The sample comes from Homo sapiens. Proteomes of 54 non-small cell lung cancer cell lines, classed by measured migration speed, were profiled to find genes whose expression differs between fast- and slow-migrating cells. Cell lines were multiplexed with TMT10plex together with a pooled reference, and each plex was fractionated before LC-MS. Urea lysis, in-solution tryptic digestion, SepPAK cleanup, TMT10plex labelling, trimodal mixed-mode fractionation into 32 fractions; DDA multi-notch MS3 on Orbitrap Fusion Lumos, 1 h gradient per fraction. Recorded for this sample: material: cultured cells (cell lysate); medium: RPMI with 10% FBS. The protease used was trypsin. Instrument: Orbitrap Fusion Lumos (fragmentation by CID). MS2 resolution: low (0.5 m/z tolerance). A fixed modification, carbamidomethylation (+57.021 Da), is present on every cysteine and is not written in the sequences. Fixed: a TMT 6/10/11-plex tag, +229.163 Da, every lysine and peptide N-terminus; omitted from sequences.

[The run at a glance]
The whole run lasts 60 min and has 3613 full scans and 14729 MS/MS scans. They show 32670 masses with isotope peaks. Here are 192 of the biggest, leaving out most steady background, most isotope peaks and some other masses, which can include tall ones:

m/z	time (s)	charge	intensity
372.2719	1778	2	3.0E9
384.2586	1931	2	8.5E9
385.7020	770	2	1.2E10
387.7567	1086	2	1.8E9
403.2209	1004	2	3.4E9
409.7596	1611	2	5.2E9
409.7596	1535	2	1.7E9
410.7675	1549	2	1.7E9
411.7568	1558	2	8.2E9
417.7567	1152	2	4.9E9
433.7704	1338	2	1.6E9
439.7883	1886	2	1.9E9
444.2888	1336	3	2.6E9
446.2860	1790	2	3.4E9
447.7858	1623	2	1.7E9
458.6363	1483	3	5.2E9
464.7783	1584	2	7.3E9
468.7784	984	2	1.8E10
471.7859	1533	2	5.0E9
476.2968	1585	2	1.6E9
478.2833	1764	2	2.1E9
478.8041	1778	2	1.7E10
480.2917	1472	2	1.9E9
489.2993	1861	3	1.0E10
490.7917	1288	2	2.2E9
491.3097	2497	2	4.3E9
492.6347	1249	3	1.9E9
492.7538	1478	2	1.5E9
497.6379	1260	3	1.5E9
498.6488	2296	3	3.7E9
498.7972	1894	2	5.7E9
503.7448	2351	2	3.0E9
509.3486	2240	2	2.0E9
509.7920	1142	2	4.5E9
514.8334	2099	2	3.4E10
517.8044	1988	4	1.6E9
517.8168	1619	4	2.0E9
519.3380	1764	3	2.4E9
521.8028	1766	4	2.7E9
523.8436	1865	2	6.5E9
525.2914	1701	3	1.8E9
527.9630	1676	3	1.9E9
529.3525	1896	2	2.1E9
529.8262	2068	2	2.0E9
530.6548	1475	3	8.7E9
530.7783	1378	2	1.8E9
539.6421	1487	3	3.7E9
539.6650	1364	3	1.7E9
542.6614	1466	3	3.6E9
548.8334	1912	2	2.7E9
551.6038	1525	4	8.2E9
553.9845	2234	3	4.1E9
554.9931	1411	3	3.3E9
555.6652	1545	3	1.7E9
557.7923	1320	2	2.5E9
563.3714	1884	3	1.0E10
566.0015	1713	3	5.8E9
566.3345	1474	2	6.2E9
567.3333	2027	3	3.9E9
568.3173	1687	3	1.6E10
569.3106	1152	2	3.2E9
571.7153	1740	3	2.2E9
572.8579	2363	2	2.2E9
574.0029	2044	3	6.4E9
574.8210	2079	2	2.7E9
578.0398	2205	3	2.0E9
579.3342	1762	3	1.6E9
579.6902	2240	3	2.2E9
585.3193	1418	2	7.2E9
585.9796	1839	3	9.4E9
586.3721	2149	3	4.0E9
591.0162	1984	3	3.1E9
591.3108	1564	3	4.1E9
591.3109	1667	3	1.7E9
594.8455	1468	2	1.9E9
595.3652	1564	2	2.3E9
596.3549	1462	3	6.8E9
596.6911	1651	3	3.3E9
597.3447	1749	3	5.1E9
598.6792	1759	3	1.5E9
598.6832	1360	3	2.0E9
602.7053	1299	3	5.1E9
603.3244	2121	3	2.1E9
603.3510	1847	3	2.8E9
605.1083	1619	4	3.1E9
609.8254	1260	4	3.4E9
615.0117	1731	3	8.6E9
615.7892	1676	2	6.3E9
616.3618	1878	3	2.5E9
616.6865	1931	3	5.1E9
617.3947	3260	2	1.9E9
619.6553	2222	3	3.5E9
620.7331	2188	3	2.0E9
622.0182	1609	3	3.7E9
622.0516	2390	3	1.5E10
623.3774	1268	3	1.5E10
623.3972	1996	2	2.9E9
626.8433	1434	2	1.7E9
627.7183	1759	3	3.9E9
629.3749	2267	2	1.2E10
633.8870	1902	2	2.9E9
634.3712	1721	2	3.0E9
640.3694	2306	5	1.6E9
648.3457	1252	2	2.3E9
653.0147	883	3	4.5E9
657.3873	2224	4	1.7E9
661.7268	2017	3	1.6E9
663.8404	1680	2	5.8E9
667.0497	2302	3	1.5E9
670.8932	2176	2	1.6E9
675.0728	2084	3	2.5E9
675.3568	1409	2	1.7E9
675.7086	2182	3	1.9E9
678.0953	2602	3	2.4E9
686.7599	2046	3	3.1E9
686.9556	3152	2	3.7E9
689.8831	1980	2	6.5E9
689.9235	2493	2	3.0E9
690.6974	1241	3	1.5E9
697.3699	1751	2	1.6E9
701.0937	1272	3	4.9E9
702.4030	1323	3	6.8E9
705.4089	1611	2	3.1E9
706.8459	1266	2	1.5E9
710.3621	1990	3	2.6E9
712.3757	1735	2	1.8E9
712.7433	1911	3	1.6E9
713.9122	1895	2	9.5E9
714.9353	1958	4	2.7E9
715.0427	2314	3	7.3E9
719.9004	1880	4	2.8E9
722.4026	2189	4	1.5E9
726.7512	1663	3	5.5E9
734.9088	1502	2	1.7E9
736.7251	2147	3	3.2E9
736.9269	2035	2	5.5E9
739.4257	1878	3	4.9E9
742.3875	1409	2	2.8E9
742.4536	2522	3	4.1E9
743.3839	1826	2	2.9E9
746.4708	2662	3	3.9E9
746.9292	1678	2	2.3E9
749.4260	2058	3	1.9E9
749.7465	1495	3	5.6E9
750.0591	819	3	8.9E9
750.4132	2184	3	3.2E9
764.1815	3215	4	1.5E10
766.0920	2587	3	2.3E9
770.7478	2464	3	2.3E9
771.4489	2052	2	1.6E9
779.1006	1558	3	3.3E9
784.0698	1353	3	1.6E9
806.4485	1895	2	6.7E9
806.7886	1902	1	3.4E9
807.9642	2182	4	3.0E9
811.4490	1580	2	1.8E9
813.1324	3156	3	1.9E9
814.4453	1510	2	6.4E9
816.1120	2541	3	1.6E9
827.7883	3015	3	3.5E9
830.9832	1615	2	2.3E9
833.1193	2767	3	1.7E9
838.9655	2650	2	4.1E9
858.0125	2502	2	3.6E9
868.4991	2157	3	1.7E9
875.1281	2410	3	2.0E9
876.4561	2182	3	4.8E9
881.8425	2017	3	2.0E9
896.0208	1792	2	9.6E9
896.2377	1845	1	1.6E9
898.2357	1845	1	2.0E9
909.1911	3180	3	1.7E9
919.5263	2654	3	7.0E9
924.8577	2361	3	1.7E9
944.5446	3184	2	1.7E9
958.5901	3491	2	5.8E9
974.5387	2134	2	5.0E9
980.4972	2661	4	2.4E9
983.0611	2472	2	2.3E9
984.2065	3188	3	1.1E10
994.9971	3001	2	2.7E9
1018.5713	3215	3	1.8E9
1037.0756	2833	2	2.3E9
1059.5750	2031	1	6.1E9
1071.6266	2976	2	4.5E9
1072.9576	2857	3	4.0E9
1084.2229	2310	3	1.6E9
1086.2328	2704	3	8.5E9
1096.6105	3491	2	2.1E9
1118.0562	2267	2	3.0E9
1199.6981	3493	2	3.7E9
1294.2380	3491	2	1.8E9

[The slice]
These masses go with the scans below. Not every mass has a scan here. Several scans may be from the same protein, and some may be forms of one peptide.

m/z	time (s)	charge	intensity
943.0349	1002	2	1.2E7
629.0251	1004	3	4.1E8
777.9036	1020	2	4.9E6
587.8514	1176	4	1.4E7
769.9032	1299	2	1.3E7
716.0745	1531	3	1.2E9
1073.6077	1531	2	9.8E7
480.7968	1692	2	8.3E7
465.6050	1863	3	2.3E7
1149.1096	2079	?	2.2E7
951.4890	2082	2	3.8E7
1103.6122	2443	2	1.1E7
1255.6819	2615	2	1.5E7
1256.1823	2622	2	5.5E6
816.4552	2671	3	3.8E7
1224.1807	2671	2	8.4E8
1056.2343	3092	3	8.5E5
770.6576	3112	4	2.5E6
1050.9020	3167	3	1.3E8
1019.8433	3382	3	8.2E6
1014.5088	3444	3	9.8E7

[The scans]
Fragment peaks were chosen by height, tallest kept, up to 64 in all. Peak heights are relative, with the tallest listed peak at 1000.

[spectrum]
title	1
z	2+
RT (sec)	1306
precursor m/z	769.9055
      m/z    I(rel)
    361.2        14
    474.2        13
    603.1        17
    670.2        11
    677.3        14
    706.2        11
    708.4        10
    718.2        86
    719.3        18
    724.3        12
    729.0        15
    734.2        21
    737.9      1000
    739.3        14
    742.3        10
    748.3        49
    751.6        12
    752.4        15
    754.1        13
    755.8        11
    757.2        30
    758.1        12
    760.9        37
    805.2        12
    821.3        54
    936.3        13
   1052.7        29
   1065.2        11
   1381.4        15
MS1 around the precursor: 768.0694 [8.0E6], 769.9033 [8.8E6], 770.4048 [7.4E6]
Labelled peaks:
734.2	y5
821.3	y6 +S
718.2	b4
760.9	precursor-H2O 2+
719.3	b4 M+1
Best hit: MIEDSGPGM(ox)K
Confidence: strong, 90%
From: Vacuolar protein sorting-associated protein 45 (VPS45, Q9NRW7)

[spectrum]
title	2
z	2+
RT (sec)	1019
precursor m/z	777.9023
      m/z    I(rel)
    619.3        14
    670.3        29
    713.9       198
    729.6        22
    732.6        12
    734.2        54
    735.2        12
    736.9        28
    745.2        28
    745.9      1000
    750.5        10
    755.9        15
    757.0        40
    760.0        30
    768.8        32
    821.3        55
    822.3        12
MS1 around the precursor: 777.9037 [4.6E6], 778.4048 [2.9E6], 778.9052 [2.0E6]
Labelled peaks:
768.8	precursor-H2O 2+
Best hit: M(ox)IEDSGPGM(ox)K
Confidence: strong, 90%
From: Vacuolar protein sorting-associated protein 45 (VPS45, Q9NRW7)

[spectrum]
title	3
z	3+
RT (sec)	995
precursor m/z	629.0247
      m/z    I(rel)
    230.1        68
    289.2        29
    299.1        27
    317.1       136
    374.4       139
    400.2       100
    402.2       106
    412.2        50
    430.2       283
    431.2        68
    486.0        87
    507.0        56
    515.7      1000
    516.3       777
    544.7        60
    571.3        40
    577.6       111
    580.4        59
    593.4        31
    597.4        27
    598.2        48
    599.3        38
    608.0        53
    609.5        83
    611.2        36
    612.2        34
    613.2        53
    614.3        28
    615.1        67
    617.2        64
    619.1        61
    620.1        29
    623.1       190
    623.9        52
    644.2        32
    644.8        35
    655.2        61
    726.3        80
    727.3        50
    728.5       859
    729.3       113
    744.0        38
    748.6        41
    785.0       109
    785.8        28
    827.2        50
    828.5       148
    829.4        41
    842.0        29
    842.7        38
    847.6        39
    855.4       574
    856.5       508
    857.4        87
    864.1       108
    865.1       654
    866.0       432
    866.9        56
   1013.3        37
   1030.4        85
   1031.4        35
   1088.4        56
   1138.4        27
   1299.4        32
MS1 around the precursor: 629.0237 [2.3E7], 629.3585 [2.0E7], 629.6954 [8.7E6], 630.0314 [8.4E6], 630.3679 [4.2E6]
Labelled peaks:
374.4	y5 2+
1030.4	y8 +PGE
515.7	y8 2+
644.2	y11 2+ +GAE
728.5	y13 2+ +PA
486.0	y13 3+
785.0	y14 2+ +I
317.1	b1 +S
430.2	b2 +I
598.2	b4 +PA
655.2	b5 +G
726.3	b6 +A
855.4	b7 +E
1138.4	b10 +PGE
748.6	b11 2+ +K
412.2	b2-H2O
289.2	a1
402.2	a2
623.1	precursor-H2O 3+
431.2	b2 M+1
1031.4	y8 M+1
Best hit: SIPAGAEPGEKGSAR
Confidence: very strong, 99%
From: Jupiter microtubule associated homolog 2 (JPT2, Q9H910)

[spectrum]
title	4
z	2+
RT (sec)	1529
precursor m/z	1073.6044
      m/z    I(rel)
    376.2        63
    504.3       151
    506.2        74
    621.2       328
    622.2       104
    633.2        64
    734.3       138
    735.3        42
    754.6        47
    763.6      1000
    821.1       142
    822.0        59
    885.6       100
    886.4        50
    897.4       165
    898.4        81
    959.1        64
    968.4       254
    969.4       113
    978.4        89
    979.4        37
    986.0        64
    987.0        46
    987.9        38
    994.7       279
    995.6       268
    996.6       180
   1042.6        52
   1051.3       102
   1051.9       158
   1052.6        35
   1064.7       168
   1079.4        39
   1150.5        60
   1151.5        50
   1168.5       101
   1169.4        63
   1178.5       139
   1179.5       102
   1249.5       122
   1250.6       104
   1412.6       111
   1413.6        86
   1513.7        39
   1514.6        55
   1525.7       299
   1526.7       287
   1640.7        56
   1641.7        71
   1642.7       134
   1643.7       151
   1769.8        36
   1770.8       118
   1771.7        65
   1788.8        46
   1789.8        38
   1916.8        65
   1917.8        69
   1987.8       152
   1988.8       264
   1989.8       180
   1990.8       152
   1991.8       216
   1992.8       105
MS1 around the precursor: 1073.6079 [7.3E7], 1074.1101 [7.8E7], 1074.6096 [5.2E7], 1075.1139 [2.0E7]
Labelled peaks:
376.2	y1 +K
504.3	y2 +Q
633.2	y3 +E
734.3	y4 +T
897.4	y5 +Y
968.4	y6 +A
1168.5	y8 +TV
1525.7	y9 +K
763.6	y9 2+
1640.7	y10 +D
821.1	y10 2+
1769.8	y11 +E
506.2	b2 +FE
621.2	b3 +D
978.4	b4 +K
1079.4	b5 +T
1178.5	b6 +V
1249.5	b7 +A
1412.6	b8 +Y
1513.7	b9 +T
1642.7	b10 +E
1770.8	b11 +Q
1150.5	y8-H2O
1064.7	precursor-H2O 2+
622.2	b3 M+1
735.3	y4 M+1
898.4	y5 M+1
969.4	y6 M+1
979.4	b4 M+1
1169.4	y8 M+1
1179.5	b6 M+1
1250.6	b7 M+1
1413.6	b8 M+1
1526.7	y9 M+1
1643.7	b10 M+1
1771.7	b11 M+1
Best hit: FEDKTVAYTEQK
Confidence: very strong, 99%
From: Protein disulfide-isomerase A3 (PDIA3, P30101)

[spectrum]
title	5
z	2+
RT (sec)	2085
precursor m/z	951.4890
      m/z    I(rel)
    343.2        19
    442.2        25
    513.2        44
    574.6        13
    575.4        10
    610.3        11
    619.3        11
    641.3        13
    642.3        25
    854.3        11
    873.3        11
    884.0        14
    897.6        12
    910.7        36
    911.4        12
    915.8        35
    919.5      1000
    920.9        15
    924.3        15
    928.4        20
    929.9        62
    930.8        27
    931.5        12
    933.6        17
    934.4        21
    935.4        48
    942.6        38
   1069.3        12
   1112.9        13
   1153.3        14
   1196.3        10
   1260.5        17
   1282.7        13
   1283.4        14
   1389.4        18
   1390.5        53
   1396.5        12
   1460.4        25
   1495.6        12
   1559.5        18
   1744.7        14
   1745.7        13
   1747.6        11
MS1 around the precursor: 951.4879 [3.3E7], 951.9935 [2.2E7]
Labelled peaks:
1460.4	y12
442.2	b2 +IV
513.2	b3 +A
642.3	b4 +E
942.6	precursor-H2O 2+
Best hit: IVAETM(ox)NNYLFGER
Confidence: strong, 90%
From: MKI67 FHA domain-interacting nucleolar phosphoprotein (NIFK, Q9BYG3)

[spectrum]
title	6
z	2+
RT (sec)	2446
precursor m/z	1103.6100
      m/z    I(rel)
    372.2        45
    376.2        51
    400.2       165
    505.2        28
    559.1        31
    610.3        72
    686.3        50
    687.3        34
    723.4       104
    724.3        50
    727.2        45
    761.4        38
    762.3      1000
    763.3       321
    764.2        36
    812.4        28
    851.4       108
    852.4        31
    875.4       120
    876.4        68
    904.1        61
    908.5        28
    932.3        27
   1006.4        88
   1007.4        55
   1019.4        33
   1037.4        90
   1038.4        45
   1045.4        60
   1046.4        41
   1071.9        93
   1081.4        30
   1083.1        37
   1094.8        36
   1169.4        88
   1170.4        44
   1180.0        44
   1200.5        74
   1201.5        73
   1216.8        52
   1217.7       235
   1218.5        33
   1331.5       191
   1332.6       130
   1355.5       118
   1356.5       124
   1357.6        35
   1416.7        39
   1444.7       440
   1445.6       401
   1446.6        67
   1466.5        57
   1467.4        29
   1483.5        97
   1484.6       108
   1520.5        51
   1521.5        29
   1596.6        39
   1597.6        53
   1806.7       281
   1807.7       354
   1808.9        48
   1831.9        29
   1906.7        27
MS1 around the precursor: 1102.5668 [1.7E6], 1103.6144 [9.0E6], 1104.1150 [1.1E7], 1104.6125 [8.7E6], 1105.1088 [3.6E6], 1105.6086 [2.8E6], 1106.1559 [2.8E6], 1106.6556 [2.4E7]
Labelled peaks:
376.2	y1 +K
505.2	y2 +E
762.3	y4 +PC
875.4	y5 +I
1006.4	y6 +M
1169.4	y7 +Y
1355.5	y9 +GE
1483.5	y10 +Q
1596.6	y11 +I
1806.7	y13 +PL
904.1	y13 2+
400.2	b2 +AV
610.3	b4 +PL
723.4	b5 +I
851.4	b6 +Q
908.5	b7 +G
1037.4	b8 +E
1200.5	b9 +Y
1331.5	b10 +M
1444.7	b11 +I
1466.5	y10-NH3
1019.4	b8-H2O
372.2	a2
1416.7	a11
724.3	b5 M+1
763.3	y4 M+1
852.4	b6 M+1
876.4	y5 M+1
1007.4	y6 M+1
1038.4	b8 M+1
1170.4	y7 M+1
1332.6	b10 M+1
1356.5	y9 M+1
1445.6	b11 M+1
1467.4	y10-NH3 M+1
1484.6	y10 M+1
1807.7	y13 M+1
Best hit: AVPLIQGEYMIPCEK
Confidence: very strong, 99%
From: Cathepsin D (CTSD, P07339)

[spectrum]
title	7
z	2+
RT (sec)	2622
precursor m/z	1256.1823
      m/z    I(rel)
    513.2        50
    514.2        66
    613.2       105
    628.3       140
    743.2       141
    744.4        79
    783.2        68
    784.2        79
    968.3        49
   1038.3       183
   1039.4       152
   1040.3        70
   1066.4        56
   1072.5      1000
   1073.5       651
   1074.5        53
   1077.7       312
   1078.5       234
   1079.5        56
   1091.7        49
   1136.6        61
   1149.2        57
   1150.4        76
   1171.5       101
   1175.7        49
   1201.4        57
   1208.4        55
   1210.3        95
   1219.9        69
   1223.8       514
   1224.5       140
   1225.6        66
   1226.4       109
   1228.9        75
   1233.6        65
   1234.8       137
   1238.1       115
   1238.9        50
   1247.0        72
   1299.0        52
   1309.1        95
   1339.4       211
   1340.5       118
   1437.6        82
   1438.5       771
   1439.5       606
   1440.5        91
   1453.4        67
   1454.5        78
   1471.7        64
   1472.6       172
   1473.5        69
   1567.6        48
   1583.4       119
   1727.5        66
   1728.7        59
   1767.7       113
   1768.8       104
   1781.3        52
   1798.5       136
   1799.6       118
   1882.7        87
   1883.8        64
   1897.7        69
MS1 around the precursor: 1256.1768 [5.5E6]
Labelled peaks:
1072.5	y8
1171.5	y9 +V
1767.7	y13
1882.7	y14 +D
513.2	b3 +ALV
628.3	b4 +D
743.2	b5 +D
1066.4	b7 +YC
1226.4	b8 +C
1339.4	b9 +L
1438.5	b10 +V
1208.4	b8-H2O
1038.3	a7
744.4	b5 M+1
1073.5	y8 M+1
1340.5	b9 M+1
1439.5	b10 M+1
1768.8	y13 M+1
1883.8	y14 M+1
Best hit: ALVDDYCCLVPGSIQTLK isolated at M+1
Confidence: moderate, 65%
Runners-up: something unlisted (very weak, 35%)
From: Integrator complex subunit 15 (INTS15, Q96N11), if the peptide is right

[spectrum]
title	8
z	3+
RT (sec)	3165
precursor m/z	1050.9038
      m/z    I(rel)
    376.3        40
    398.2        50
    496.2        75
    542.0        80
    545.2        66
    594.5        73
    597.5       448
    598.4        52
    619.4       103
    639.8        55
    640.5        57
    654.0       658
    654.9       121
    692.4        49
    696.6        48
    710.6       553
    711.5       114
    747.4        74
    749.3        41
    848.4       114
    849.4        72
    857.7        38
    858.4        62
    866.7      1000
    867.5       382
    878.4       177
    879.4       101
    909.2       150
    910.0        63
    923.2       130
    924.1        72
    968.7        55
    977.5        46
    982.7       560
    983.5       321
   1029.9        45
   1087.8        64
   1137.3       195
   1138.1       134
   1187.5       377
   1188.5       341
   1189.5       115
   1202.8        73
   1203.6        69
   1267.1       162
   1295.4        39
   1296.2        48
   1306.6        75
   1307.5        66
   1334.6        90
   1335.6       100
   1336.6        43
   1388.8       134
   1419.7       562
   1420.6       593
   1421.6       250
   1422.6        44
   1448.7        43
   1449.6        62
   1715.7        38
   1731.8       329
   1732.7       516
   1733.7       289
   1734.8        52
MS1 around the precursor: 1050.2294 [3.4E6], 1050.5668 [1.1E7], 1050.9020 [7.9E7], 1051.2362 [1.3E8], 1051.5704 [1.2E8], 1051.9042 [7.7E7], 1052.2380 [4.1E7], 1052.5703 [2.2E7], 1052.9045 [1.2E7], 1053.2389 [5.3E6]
Labelled peaks:
376.3	y1 +K
619.4	y3 +GW
747.4	y4 +Q
878.4	y5 +M
977.5	y6 +V
1187.5	y8 +PL
594.5	y8 2+
1334.6	y9 +F
1448.7	y10 +N
1731.8	y12 +PW
866.7	y12 2+
923.2	y13 2+ +I
496.2	b2 +HE
692.4	b4 +PV
749.3	b5 +G
848.4	b6 +V
597.5	b9 2+ +CGQ
1306.6	b10 +I
654.0	b10 2+
1419.7	b11 +I
710.6	b11 2+
909.2	b14 2+ +PWN
982.7	b15 2+ +F
1137.3	b18 2+ +PLV
1202.8	b19 2+ +M
1267.1	b20 2+ +Q
1295.4	b21 2+ +G
545.2	y2-NH3
849.4	b6 M+1
879.4	y5 M+1
1188.5	y8 M+1
1307.5	b10 M+1
1420.6	b11 M+1
Best hit: HEPVGVCGQIIPWNFPLVMQGWK
Confidence: very strong, 99%
From: Aldehyde dehydrogenase X, mitochondrial (ALDH1B1, P30837)

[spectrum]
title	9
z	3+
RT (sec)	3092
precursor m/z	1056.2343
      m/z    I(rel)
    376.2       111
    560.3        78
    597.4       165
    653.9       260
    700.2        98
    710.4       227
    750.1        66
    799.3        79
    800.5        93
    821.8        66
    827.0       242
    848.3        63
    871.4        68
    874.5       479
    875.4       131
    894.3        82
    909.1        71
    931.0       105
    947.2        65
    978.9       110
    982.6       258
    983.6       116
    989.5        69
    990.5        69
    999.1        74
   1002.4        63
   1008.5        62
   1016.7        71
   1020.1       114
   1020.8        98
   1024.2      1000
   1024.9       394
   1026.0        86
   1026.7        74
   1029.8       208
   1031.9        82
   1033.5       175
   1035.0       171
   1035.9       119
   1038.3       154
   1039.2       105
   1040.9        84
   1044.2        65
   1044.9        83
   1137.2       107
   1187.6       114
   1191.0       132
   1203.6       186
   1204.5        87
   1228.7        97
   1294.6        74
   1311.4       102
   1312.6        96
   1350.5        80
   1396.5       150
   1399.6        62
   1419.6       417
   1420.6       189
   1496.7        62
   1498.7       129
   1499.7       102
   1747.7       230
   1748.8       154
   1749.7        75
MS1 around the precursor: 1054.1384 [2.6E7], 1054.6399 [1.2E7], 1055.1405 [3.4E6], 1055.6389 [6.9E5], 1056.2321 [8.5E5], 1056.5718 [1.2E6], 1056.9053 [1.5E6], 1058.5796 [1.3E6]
Compared with scan 8, this peptide measures about 15.99 Da heavier. Shared peaks include scan 8's b9 2+, b10 2+, b11, b11 2+, b14 2+, b15 2+, b18 2+ and y1. Moved by the same mass, divided by the ion's charge: that scan's y5 to 894.3, y8 to 1203.6, y9 to 1350.5, y12 to 1747.7, y12 2+ to 874.5.
Labelled peaks:
376.2	y1 +K
894.3	y5
1203.6	y8 +PLV
1350.5	y9 +F
1747.7	y12 +PWN
874.5	y12 2+
931.0	y13 2+ +I
848.3	b6
1008.5	b7 +C
597.4	b9 2+ +GQ
653.9	b10 2+ +I
1419.6	b11 +I
710.4	b11 2+
909.1	b14 2+ +PWN
982.6	b15 2+ +F
1137.2	b18 2+ +PLV
1396.5	b22 2+
1498.7	b12-H2O
1204.5	y8 M+1
1420.6	b11 M+1
1499.7	b12-H2O M+1
1748.8	y12 M+1
Best hit: HEPVGVCGQIIPWNFPLVM(ox)QGWK
Confidence: strong, 90%
From: Aldehyde dehydrogenase X, mitochondrial (ALDH1B1, P30837)

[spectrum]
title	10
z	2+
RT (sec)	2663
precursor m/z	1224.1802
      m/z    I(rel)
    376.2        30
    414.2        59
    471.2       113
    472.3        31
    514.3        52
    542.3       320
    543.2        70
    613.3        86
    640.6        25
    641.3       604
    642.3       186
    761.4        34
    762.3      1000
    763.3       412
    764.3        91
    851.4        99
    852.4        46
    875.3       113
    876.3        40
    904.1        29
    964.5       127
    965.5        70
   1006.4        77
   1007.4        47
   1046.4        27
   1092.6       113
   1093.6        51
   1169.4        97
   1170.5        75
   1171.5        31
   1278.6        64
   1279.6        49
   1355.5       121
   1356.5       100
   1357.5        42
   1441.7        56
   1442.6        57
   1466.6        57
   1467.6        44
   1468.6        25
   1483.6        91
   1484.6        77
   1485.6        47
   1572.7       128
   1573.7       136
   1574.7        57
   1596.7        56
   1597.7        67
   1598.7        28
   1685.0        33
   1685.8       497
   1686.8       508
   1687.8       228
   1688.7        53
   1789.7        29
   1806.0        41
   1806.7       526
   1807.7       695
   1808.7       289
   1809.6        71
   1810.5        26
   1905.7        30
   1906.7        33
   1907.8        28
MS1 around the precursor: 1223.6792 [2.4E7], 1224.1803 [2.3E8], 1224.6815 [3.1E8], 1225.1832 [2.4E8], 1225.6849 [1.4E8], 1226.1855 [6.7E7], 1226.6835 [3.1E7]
Compared with scan 6, the neutral mass is about 241.14 Da heavier. Recurring here: that scan's y4, y5, y6, y7, y9, y10, y11 and y13. Shifted by that mass: scan 6's b2 to 641.3 (b5 here), b4 to 851.4 (b7 here), b5 to 964.5 (b8 here), b6 to 1092.6 (b9 here), b8 to 1278.6 (b11 here).
Labelled peaks:
376.2	y1 +K
762.3	y4 +PCE
875.3	y5 +I
1006.4	y6 +M
1169.4	y7 +Y
1355.5	y9 +GE
1483.6	y10 +Q
1596.7	y11 +I
1806.7	y13 +PL
414.2	b2 +AI
471.2	b3 +G
542.3	b4 +A
641.3	b5 +V
851.4	b7 +PL
964.5	b8 +I
1092.6	b9 +Q
1278.6	b11 +GE
1441.7	b12 +Y
1572.7	b13 +M
1685.8	b14 +I
1466.6	y10-NH3
1789.7	y13-NH3
514.3	a4
613.3	a5
472.3	b3 M+1
543.2	b4 M+1
642.3	b5 M+1
763.3	y4 M+1
852.4	b7 M+1
876.3	y5 M+1
965.5	b8 M+1
1007.4	y6 M+1
1093.6	b9 M+1
1170.5	y7 M+1
1279.6	b11 M+1
1356.5	y9 M+1
1442.6	b12 M+1
1467.6	y10-NH3 M+1
1484.6	y10 M+1
1573.7	b13 M+1
1597.7	y11 M+1
1686.8	b14 M+1
1807.7	y13 M+1
Best hit: AIGAVPLIQGEYMIPCEK
Confidence: very strong, 99%
From: Cathepsin D (CTSD, P07339)

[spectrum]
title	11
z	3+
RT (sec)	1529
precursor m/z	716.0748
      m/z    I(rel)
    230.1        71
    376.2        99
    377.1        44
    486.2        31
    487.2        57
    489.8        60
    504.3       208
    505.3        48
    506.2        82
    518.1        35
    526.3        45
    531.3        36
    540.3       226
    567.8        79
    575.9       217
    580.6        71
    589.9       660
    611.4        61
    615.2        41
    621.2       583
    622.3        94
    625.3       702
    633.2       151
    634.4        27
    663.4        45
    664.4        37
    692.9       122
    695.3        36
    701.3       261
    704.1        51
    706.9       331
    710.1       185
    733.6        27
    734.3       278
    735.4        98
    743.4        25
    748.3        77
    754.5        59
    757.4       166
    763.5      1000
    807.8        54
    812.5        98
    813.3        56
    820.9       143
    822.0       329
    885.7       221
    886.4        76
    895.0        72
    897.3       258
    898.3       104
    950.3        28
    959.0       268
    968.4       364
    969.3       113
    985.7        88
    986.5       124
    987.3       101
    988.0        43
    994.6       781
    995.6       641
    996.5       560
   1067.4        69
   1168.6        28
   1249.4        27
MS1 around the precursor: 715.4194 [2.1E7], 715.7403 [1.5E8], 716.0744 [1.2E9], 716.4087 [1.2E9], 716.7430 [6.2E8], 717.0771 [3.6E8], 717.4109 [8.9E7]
The same neutral mass as scan 4, in a different charge state and at about the same time. Recurring here: that scan's y2, y3, y4, y5, y6, y8, y9 2+ and y10 2+.
Labelled peaks:
376.2	y1 +K
504.3	y2 +Q
633.2	y3 +E
734.3	y4 +T
897.3	y5 +Y
968.4	y6 +A
1067.4	y7 +V
1168.6	y8 +T
763.5	y9 2+ +K
820.9	y10 2+ +D
885.7	y11 2+ +E
506.2	b2 +FE
621.2	b3 +D
489.8	b4 2+ +K
540.3	b5 2+ +T
589.9	b6 2+ +V
625.3	b7 2+ +A
706.9	b8 2+ +Y
757.4	b9 2+ +T
822.0	b10 2+ +E
886.4	b11 2+ +Q
486.2	y2-H2O
487.2	y2-NH3
615.2	y3-H2O
575.9	y8-H2O 2+
754.5	y9-H2O 2+
748.3	b9-H2O 2+
710.1	precursor-H2O 3+
505.3	y2 M+1
622.3	b3 M+1
634.4	y3 M+1
735.4	y4 M+1
898.3	y5 M+1
969.3	y6 M+1
Best hit: FEDKTVAYTEQK
Confidence: very strong, 99%
From: Protein disulfide-isomerase A3 (PDIA3, P30101)

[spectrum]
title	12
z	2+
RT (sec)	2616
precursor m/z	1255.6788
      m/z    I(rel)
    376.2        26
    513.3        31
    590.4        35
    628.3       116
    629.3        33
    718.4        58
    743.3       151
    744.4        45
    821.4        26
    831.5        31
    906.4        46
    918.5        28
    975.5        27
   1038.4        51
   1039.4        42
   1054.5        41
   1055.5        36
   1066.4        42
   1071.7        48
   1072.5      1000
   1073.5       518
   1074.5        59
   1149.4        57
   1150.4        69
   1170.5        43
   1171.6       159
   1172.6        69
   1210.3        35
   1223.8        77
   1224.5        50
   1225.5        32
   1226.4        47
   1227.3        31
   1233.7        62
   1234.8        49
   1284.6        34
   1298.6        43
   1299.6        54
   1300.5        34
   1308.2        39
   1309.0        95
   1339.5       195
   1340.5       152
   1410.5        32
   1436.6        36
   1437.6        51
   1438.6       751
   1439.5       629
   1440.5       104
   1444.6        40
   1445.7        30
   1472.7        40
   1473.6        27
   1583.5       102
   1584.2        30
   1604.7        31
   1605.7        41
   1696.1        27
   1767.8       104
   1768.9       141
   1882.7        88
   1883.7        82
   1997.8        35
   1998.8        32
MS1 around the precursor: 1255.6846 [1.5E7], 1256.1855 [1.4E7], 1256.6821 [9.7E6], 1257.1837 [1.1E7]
Labelled peaks:
376.2	y1 +K
590.4	y3 +TL
718.4	y4 +Q
831.5	y5 +I
918.5	y6 +S
975.5	y7 +G
1072.5	y8 +P
1171.6	y9 +V
1284.6	y10 +L
1444.6	y11 +C
1604.7	y12 +C
1767.8	y13 +Y
1882.7	y14 +D
1997.8	y15 +D
513.3	b3 +ALV
628.3	b4 +D
743.3	b5 +D
906.4	b6 +Y
1066.4	b7 +C
1226.4	b8 +C
1339.5	b9 +L
1438.6	b10 +V
1054.5	y8-H2O
1038.4	a7
1410.5	a10
629.3	b4 M+1
744.4	b5 M+1
1073.5	y8 M+1
1172.6	y9 M+1
1227.3	b8 M+1
1340.5	b9 M+1
1439.5	b10 M+1
1445.7	y11 M+1
1768.9	y13 M+1
1883.7	y14 M+1
1998.8	y15 M+1
Best hit: ALVDDYCCLVPGSIQTLK
Confidence: very strong, 99%
From: Integrator complex subunit 15 (INTS15, Q96N11)

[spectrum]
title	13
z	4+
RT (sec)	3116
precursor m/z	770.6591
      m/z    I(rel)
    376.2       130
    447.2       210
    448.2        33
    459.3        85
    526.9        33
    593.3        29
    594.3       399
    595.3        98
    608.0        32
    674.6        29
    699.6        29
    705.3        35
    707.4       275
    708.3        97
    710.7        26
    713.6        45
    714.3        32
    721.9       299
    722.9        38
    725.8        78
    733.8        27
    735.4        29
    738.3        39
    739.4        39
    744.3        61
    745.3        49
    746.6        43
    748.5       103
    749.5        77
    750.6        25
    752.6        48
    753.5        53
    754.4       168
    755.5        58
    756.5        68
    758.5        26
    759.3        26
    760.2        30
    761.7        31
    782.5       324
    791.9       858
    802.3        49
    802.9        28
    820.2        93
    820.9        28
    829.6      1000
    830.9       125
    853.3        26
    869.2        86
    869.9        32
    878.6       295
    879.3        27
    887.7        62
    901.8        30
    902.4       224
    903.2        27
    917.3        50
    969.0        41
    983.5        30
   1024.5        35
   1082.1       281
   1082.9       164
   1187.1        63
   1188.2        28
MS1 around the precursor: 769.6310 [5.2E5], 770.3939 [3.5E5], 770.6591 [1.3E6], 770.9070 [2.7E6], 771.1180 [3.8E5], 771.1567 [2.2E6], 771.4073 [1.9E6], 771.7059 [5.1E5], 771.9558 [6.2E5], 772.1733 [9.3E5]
Labelled peaks:
376.2	y1 +K
447.2	y2 +A
594.3	y3 +F
707.4	y4 +L
459.3	y6 2+ +PI
754.4	y11 2+
830.9	y13 2+ +GP
969.0	y15 2+ +YL
705.3	b4
983.5	b6 +MF
1024.5	b15 2+
1082.1	b16 2+ +D
721.9	b16 3+
1187.1	b18 2+ +PI
791.9	b18 3+
829.6	b19 3+ +L
902.4	b21 3+ +FA
878.6	y14-H2O 2+ or b20 3+
448.2	y2 M+1
595.3	y3 M+1
708.3	y4 M+1
Best hit: DVFNMFCYLGPHLSHDPILFAK
Confidence: very strong, 99%
From: THO complex subunit 2 (THOC2, Q8NI27)

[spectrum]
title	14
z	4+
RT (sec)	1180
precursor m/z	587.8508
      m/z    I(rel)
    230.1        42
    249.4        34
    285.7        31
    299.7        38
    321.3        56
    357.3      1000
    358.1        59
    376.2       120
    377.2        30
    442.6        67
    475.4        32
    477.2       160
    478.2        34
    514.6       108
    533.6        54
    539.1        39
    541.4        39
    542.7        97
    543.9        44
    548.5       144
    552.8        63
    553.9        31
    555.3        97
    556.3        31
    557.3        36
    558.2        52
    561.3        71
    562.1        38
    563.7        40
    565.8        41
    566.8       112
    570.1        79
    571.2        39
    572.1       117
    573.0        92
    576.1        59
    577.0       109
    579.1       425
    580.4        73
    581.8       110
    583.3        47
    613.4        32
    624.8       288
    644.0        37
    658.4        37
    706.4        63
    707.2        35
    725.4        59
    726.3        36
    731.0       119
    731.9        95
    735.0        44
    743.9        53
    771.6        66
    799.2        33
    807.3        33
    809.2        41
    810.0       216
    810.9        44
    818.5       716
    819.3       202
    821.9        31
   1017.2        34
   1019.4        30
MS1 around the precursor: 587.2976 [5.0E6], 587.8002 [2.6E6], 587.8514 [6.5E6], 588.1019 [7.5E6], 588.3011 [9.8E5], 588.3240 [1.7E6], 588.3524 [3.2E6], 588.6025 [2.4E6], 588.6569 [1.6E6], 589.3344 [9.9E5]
Labelled peaks:
376.2	y1 +K
477.2	y2 +T
706.4	y4 +ND
807.3	y5 +T
818.5	y11 2+
357.3	b4 2+
771.6	b10 2+
548.5	b11 3+ +T
624.8	b13 3+ +ND
810.0	y11-NH3 2+ or y11-H2O 2+
377.2	y1 M+1
478.2	y2 M+1
Best hit: RIVDGKVVSETNDTK
Confidence: very strong, 99%
From: Keratin, type I cytoskeletal 18 (KRT18, P05783) (or a close relative)

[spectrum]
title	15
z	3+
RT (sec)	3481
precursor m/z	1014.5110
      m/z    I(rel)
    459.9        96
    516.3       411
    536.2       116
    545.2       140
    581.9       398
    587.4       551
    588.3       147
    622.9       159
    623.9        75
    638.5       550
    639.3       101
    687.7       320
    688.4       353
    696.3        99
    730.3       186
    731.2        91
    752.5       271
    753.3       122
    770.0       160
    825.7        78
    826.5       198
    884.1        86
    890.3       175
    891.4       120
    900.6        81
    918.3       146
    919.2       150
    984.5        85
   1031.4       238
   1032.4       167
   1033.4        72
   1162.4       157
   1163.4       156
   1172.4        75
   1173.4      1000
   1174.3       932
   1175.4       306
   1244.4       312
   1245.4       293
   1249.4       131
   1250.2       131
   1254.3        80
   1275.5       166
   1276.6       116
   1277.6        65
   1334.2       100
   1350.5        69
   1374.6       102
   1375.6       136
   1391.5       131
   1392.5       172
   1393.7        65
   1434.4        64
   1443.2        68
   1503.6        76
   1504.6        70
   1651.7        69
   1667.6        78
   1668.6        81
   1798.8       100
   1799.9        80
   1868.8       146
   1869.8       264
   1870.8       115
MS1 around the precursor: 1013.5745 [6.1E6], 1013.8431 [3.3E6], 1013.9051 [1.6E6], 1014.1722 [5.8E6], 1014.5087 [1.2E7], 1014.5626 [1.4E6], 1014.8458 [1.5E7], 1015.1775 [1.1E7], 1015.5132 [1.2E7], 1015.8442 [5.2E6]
Labelled peaks:
536.2	y2 +CK
730.3	y4 +GH
890.3	y5 +C
1173.4	y7 +PW
587.4	y7 2+
1244.4	y8 +A
622.9	y8 2+
1391.5	y9 +F
696.3	y9 2+
770.0	y10 2+ +F
1667.6	y11 +E
884.1	y12 2+ +V
1249.4	y20 2+
1350.5	y22 2+ +SD
900.6	y22 3+
545.2	b3 +ISD
918.3	b8
1031.4	b9 +L
516.3	b9 2+
1162.4	b10 +M
581.9	b10 2+
1275.5	b11 +L
638.5	b11 2+
688.4	b12 2+ +V
1503.6	b13 +E
752.5	b13 2+
1868.8	b16 +FFA
1374.6	b12 or y9-NH3
731.2	y4 M+1
891.4	y5 M+1
1032.4	b9 M+1
1174.3	y7 M+1
1245.4	y8 M+1
1276.6	b11 M+1
1504.6	b13 M+1
1668.6	y11 M+1
Best hit: ISDTGSAGLMLVEFFAPWCGHCK
Confidence: very strong, 99%
From: Protein disulfide-isomerase A3 (PDIA3, P30101)

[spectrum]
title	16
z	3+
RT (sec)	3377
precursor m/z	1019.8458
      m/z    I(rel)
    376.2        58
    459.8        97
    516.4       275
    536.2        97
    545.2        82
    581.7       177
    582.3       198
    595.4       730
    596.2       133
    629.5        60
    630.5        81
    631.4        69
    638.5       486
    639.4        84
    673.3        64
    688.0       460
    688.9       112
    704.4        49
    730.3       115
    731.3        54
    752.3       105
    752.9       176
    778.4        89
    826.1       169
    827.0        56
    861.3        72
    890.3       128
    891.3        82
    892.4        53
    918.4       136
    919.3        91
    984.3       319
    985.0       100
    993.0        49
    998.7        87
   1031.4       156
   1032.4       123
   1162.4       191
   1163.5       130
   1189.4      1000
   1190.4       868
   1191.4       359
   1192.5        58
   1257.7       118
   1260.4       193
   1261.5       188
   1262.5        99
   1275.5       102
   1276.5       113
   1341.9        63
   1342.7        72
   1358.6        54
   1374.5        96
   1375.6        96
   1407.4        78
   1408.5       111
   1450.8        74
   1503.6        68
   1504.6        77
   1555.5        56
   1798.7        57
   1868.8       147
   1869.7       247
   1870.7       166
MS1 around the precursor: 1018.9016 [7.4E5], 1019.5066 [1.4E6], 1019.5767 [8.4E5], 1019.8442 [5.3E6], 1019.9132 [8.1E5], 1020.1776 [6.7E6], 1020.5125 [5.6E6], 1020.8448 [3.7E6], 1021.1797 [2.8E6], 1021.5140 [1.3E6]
Against scan 15, this peptide measures about 16.00 Da heavier. The peaks in common include scan 15's b11 2+, b12 2+, b13, b13 2+, b16, y2, y4 and y5. Moved by the same mass, divided by the ion's charge: that scan's y7 to 1189.4, y8 to 1260.4, y9 to 1407.4, y9 2+ to 704.4, y22 2+ to 1358.6.
Labelled peaks:
376.2	y1 +K
536.2	y2 +C
673.3	y3 +H
730.3	y4 +G
890.3	y5 +C
1189.4	y7 +PW(ox)
1260.4	y8 +A
1407.4	y9 +F
704.4	y9 2+
1358.6	y22 2+
545.2	b3 +ISD
861.3	b7
918.4	b8 +G
459.8	b8 2+
1031.4	b9 +L
516.4	b9 2+
1162.4	b10 +M
581.7	b10 2+
1275.5	b11 +L
638.5	b11 2+
1374.5	b12 +V
688.0	b12 2+
1503.6	b13 +E
752.9	b13 2+
826.1	b14 2+ +F
1868.8	b16 +FA
1341.9	b22 2+
595.4	y7 2+ or y12 3+
731.3	y4 M+1
891.3	y5 M+1
919.3	b8 M+1
1032.4	b9 M+1
1163.5	b10 M+1
1190.4	y7 M+1
1375.6	b12 M+1
1504.6	b13 M+1
Best hit: ISDTGSAGLMLVEFFAPW(ox)CGHCK
Confidence: strong, 90%
Runners-up: ISDTGSAGLMLVEFFAP(ox)WCGHCK (very weak, 10%)
From: Protein disulfide-isomerase A3 (PDIA3, P30101)

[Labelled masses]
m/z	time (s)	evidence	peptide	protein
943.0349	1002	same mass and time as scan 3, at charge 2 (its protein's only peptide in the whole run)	SIPAGAEPGEKGSAR	JPT2 (rests on one peptide)
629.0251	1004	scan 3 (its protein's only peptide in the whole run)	SIPAGAEPGEKGSAR	JPT2 (rests on one peptide)
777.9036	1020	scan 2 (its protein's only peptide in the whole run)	M(ox)IEDSGPGM(ox)K	VPS45 (rests on one peptide)
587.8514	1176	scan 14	RIVDGKVVSETNDTK	KRT18 (or a close relative)
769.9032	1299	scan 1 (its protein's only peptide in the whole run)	MIEDSGPGM(ox)K	VPS45 (rests on one peptide)
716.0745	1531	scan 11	FEDKTVAYTEQK	PDIA3
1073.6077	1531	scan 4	FEDKTVAYTEQK	PDIA3
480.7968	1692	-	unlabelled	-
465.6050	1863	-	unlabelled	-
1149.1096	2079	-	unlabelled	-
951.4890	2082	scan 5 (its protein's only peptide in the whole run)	IVAETM(ox)NNYLFGER	NIFK (rests on one peptide)
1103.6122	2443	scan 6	AVPLIQGEYMIPCEK	CTSD
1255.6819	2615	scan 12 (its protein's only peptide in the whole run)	ALVDDYCCLVPGSIQTLK	INTS15 (rests on one peptide)
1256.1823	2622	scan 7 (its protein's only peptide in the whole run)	ALVDDYCCLVPGSIQTLK isolated at M+1 (uncertain)	INTS15, if the peptide is right (rests on one peptide)
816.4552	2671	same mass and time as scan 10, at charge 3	AIGAVPLIQGEYMIPCEK	CTSD
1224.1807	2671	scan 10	AIGAVPLIQGEYMIPCEK	CTSD
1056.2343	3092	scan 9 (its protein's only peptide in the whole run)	HEPVGVCGQIIPWNFPLVM(ox)QGWK	ALDH1B1 (rests on one peptide)
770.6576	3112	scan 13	DVFNMFCYLGPHLSHDPILFAK	THOC2
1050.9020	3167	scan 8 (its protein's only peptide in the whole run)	HEPVGVCGQIIPWNFPLVMQGWK	ALDH1B1 (rests on one peptide)
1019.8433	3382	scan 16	ISDTGSAGLMLVEFFAPW(ox)CGHCK (site uncertain)	PDIA3
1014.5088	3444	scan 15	ISDTGSAGLMLVEFFAPWCGHCK	PDIA3

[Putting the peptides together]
- Scans 4, 11, 15 and 16: 2 peptides of Protein disulfide-isomerase A3 (PDIA3, P30101). These scans cover residues 39-61 and 215-226 of its 505 residues.
- Scans 6 and 10: 2 peptides of Cathepsin D (CTSD, P07339). These scans cover residues 314-331 of its 412 residues.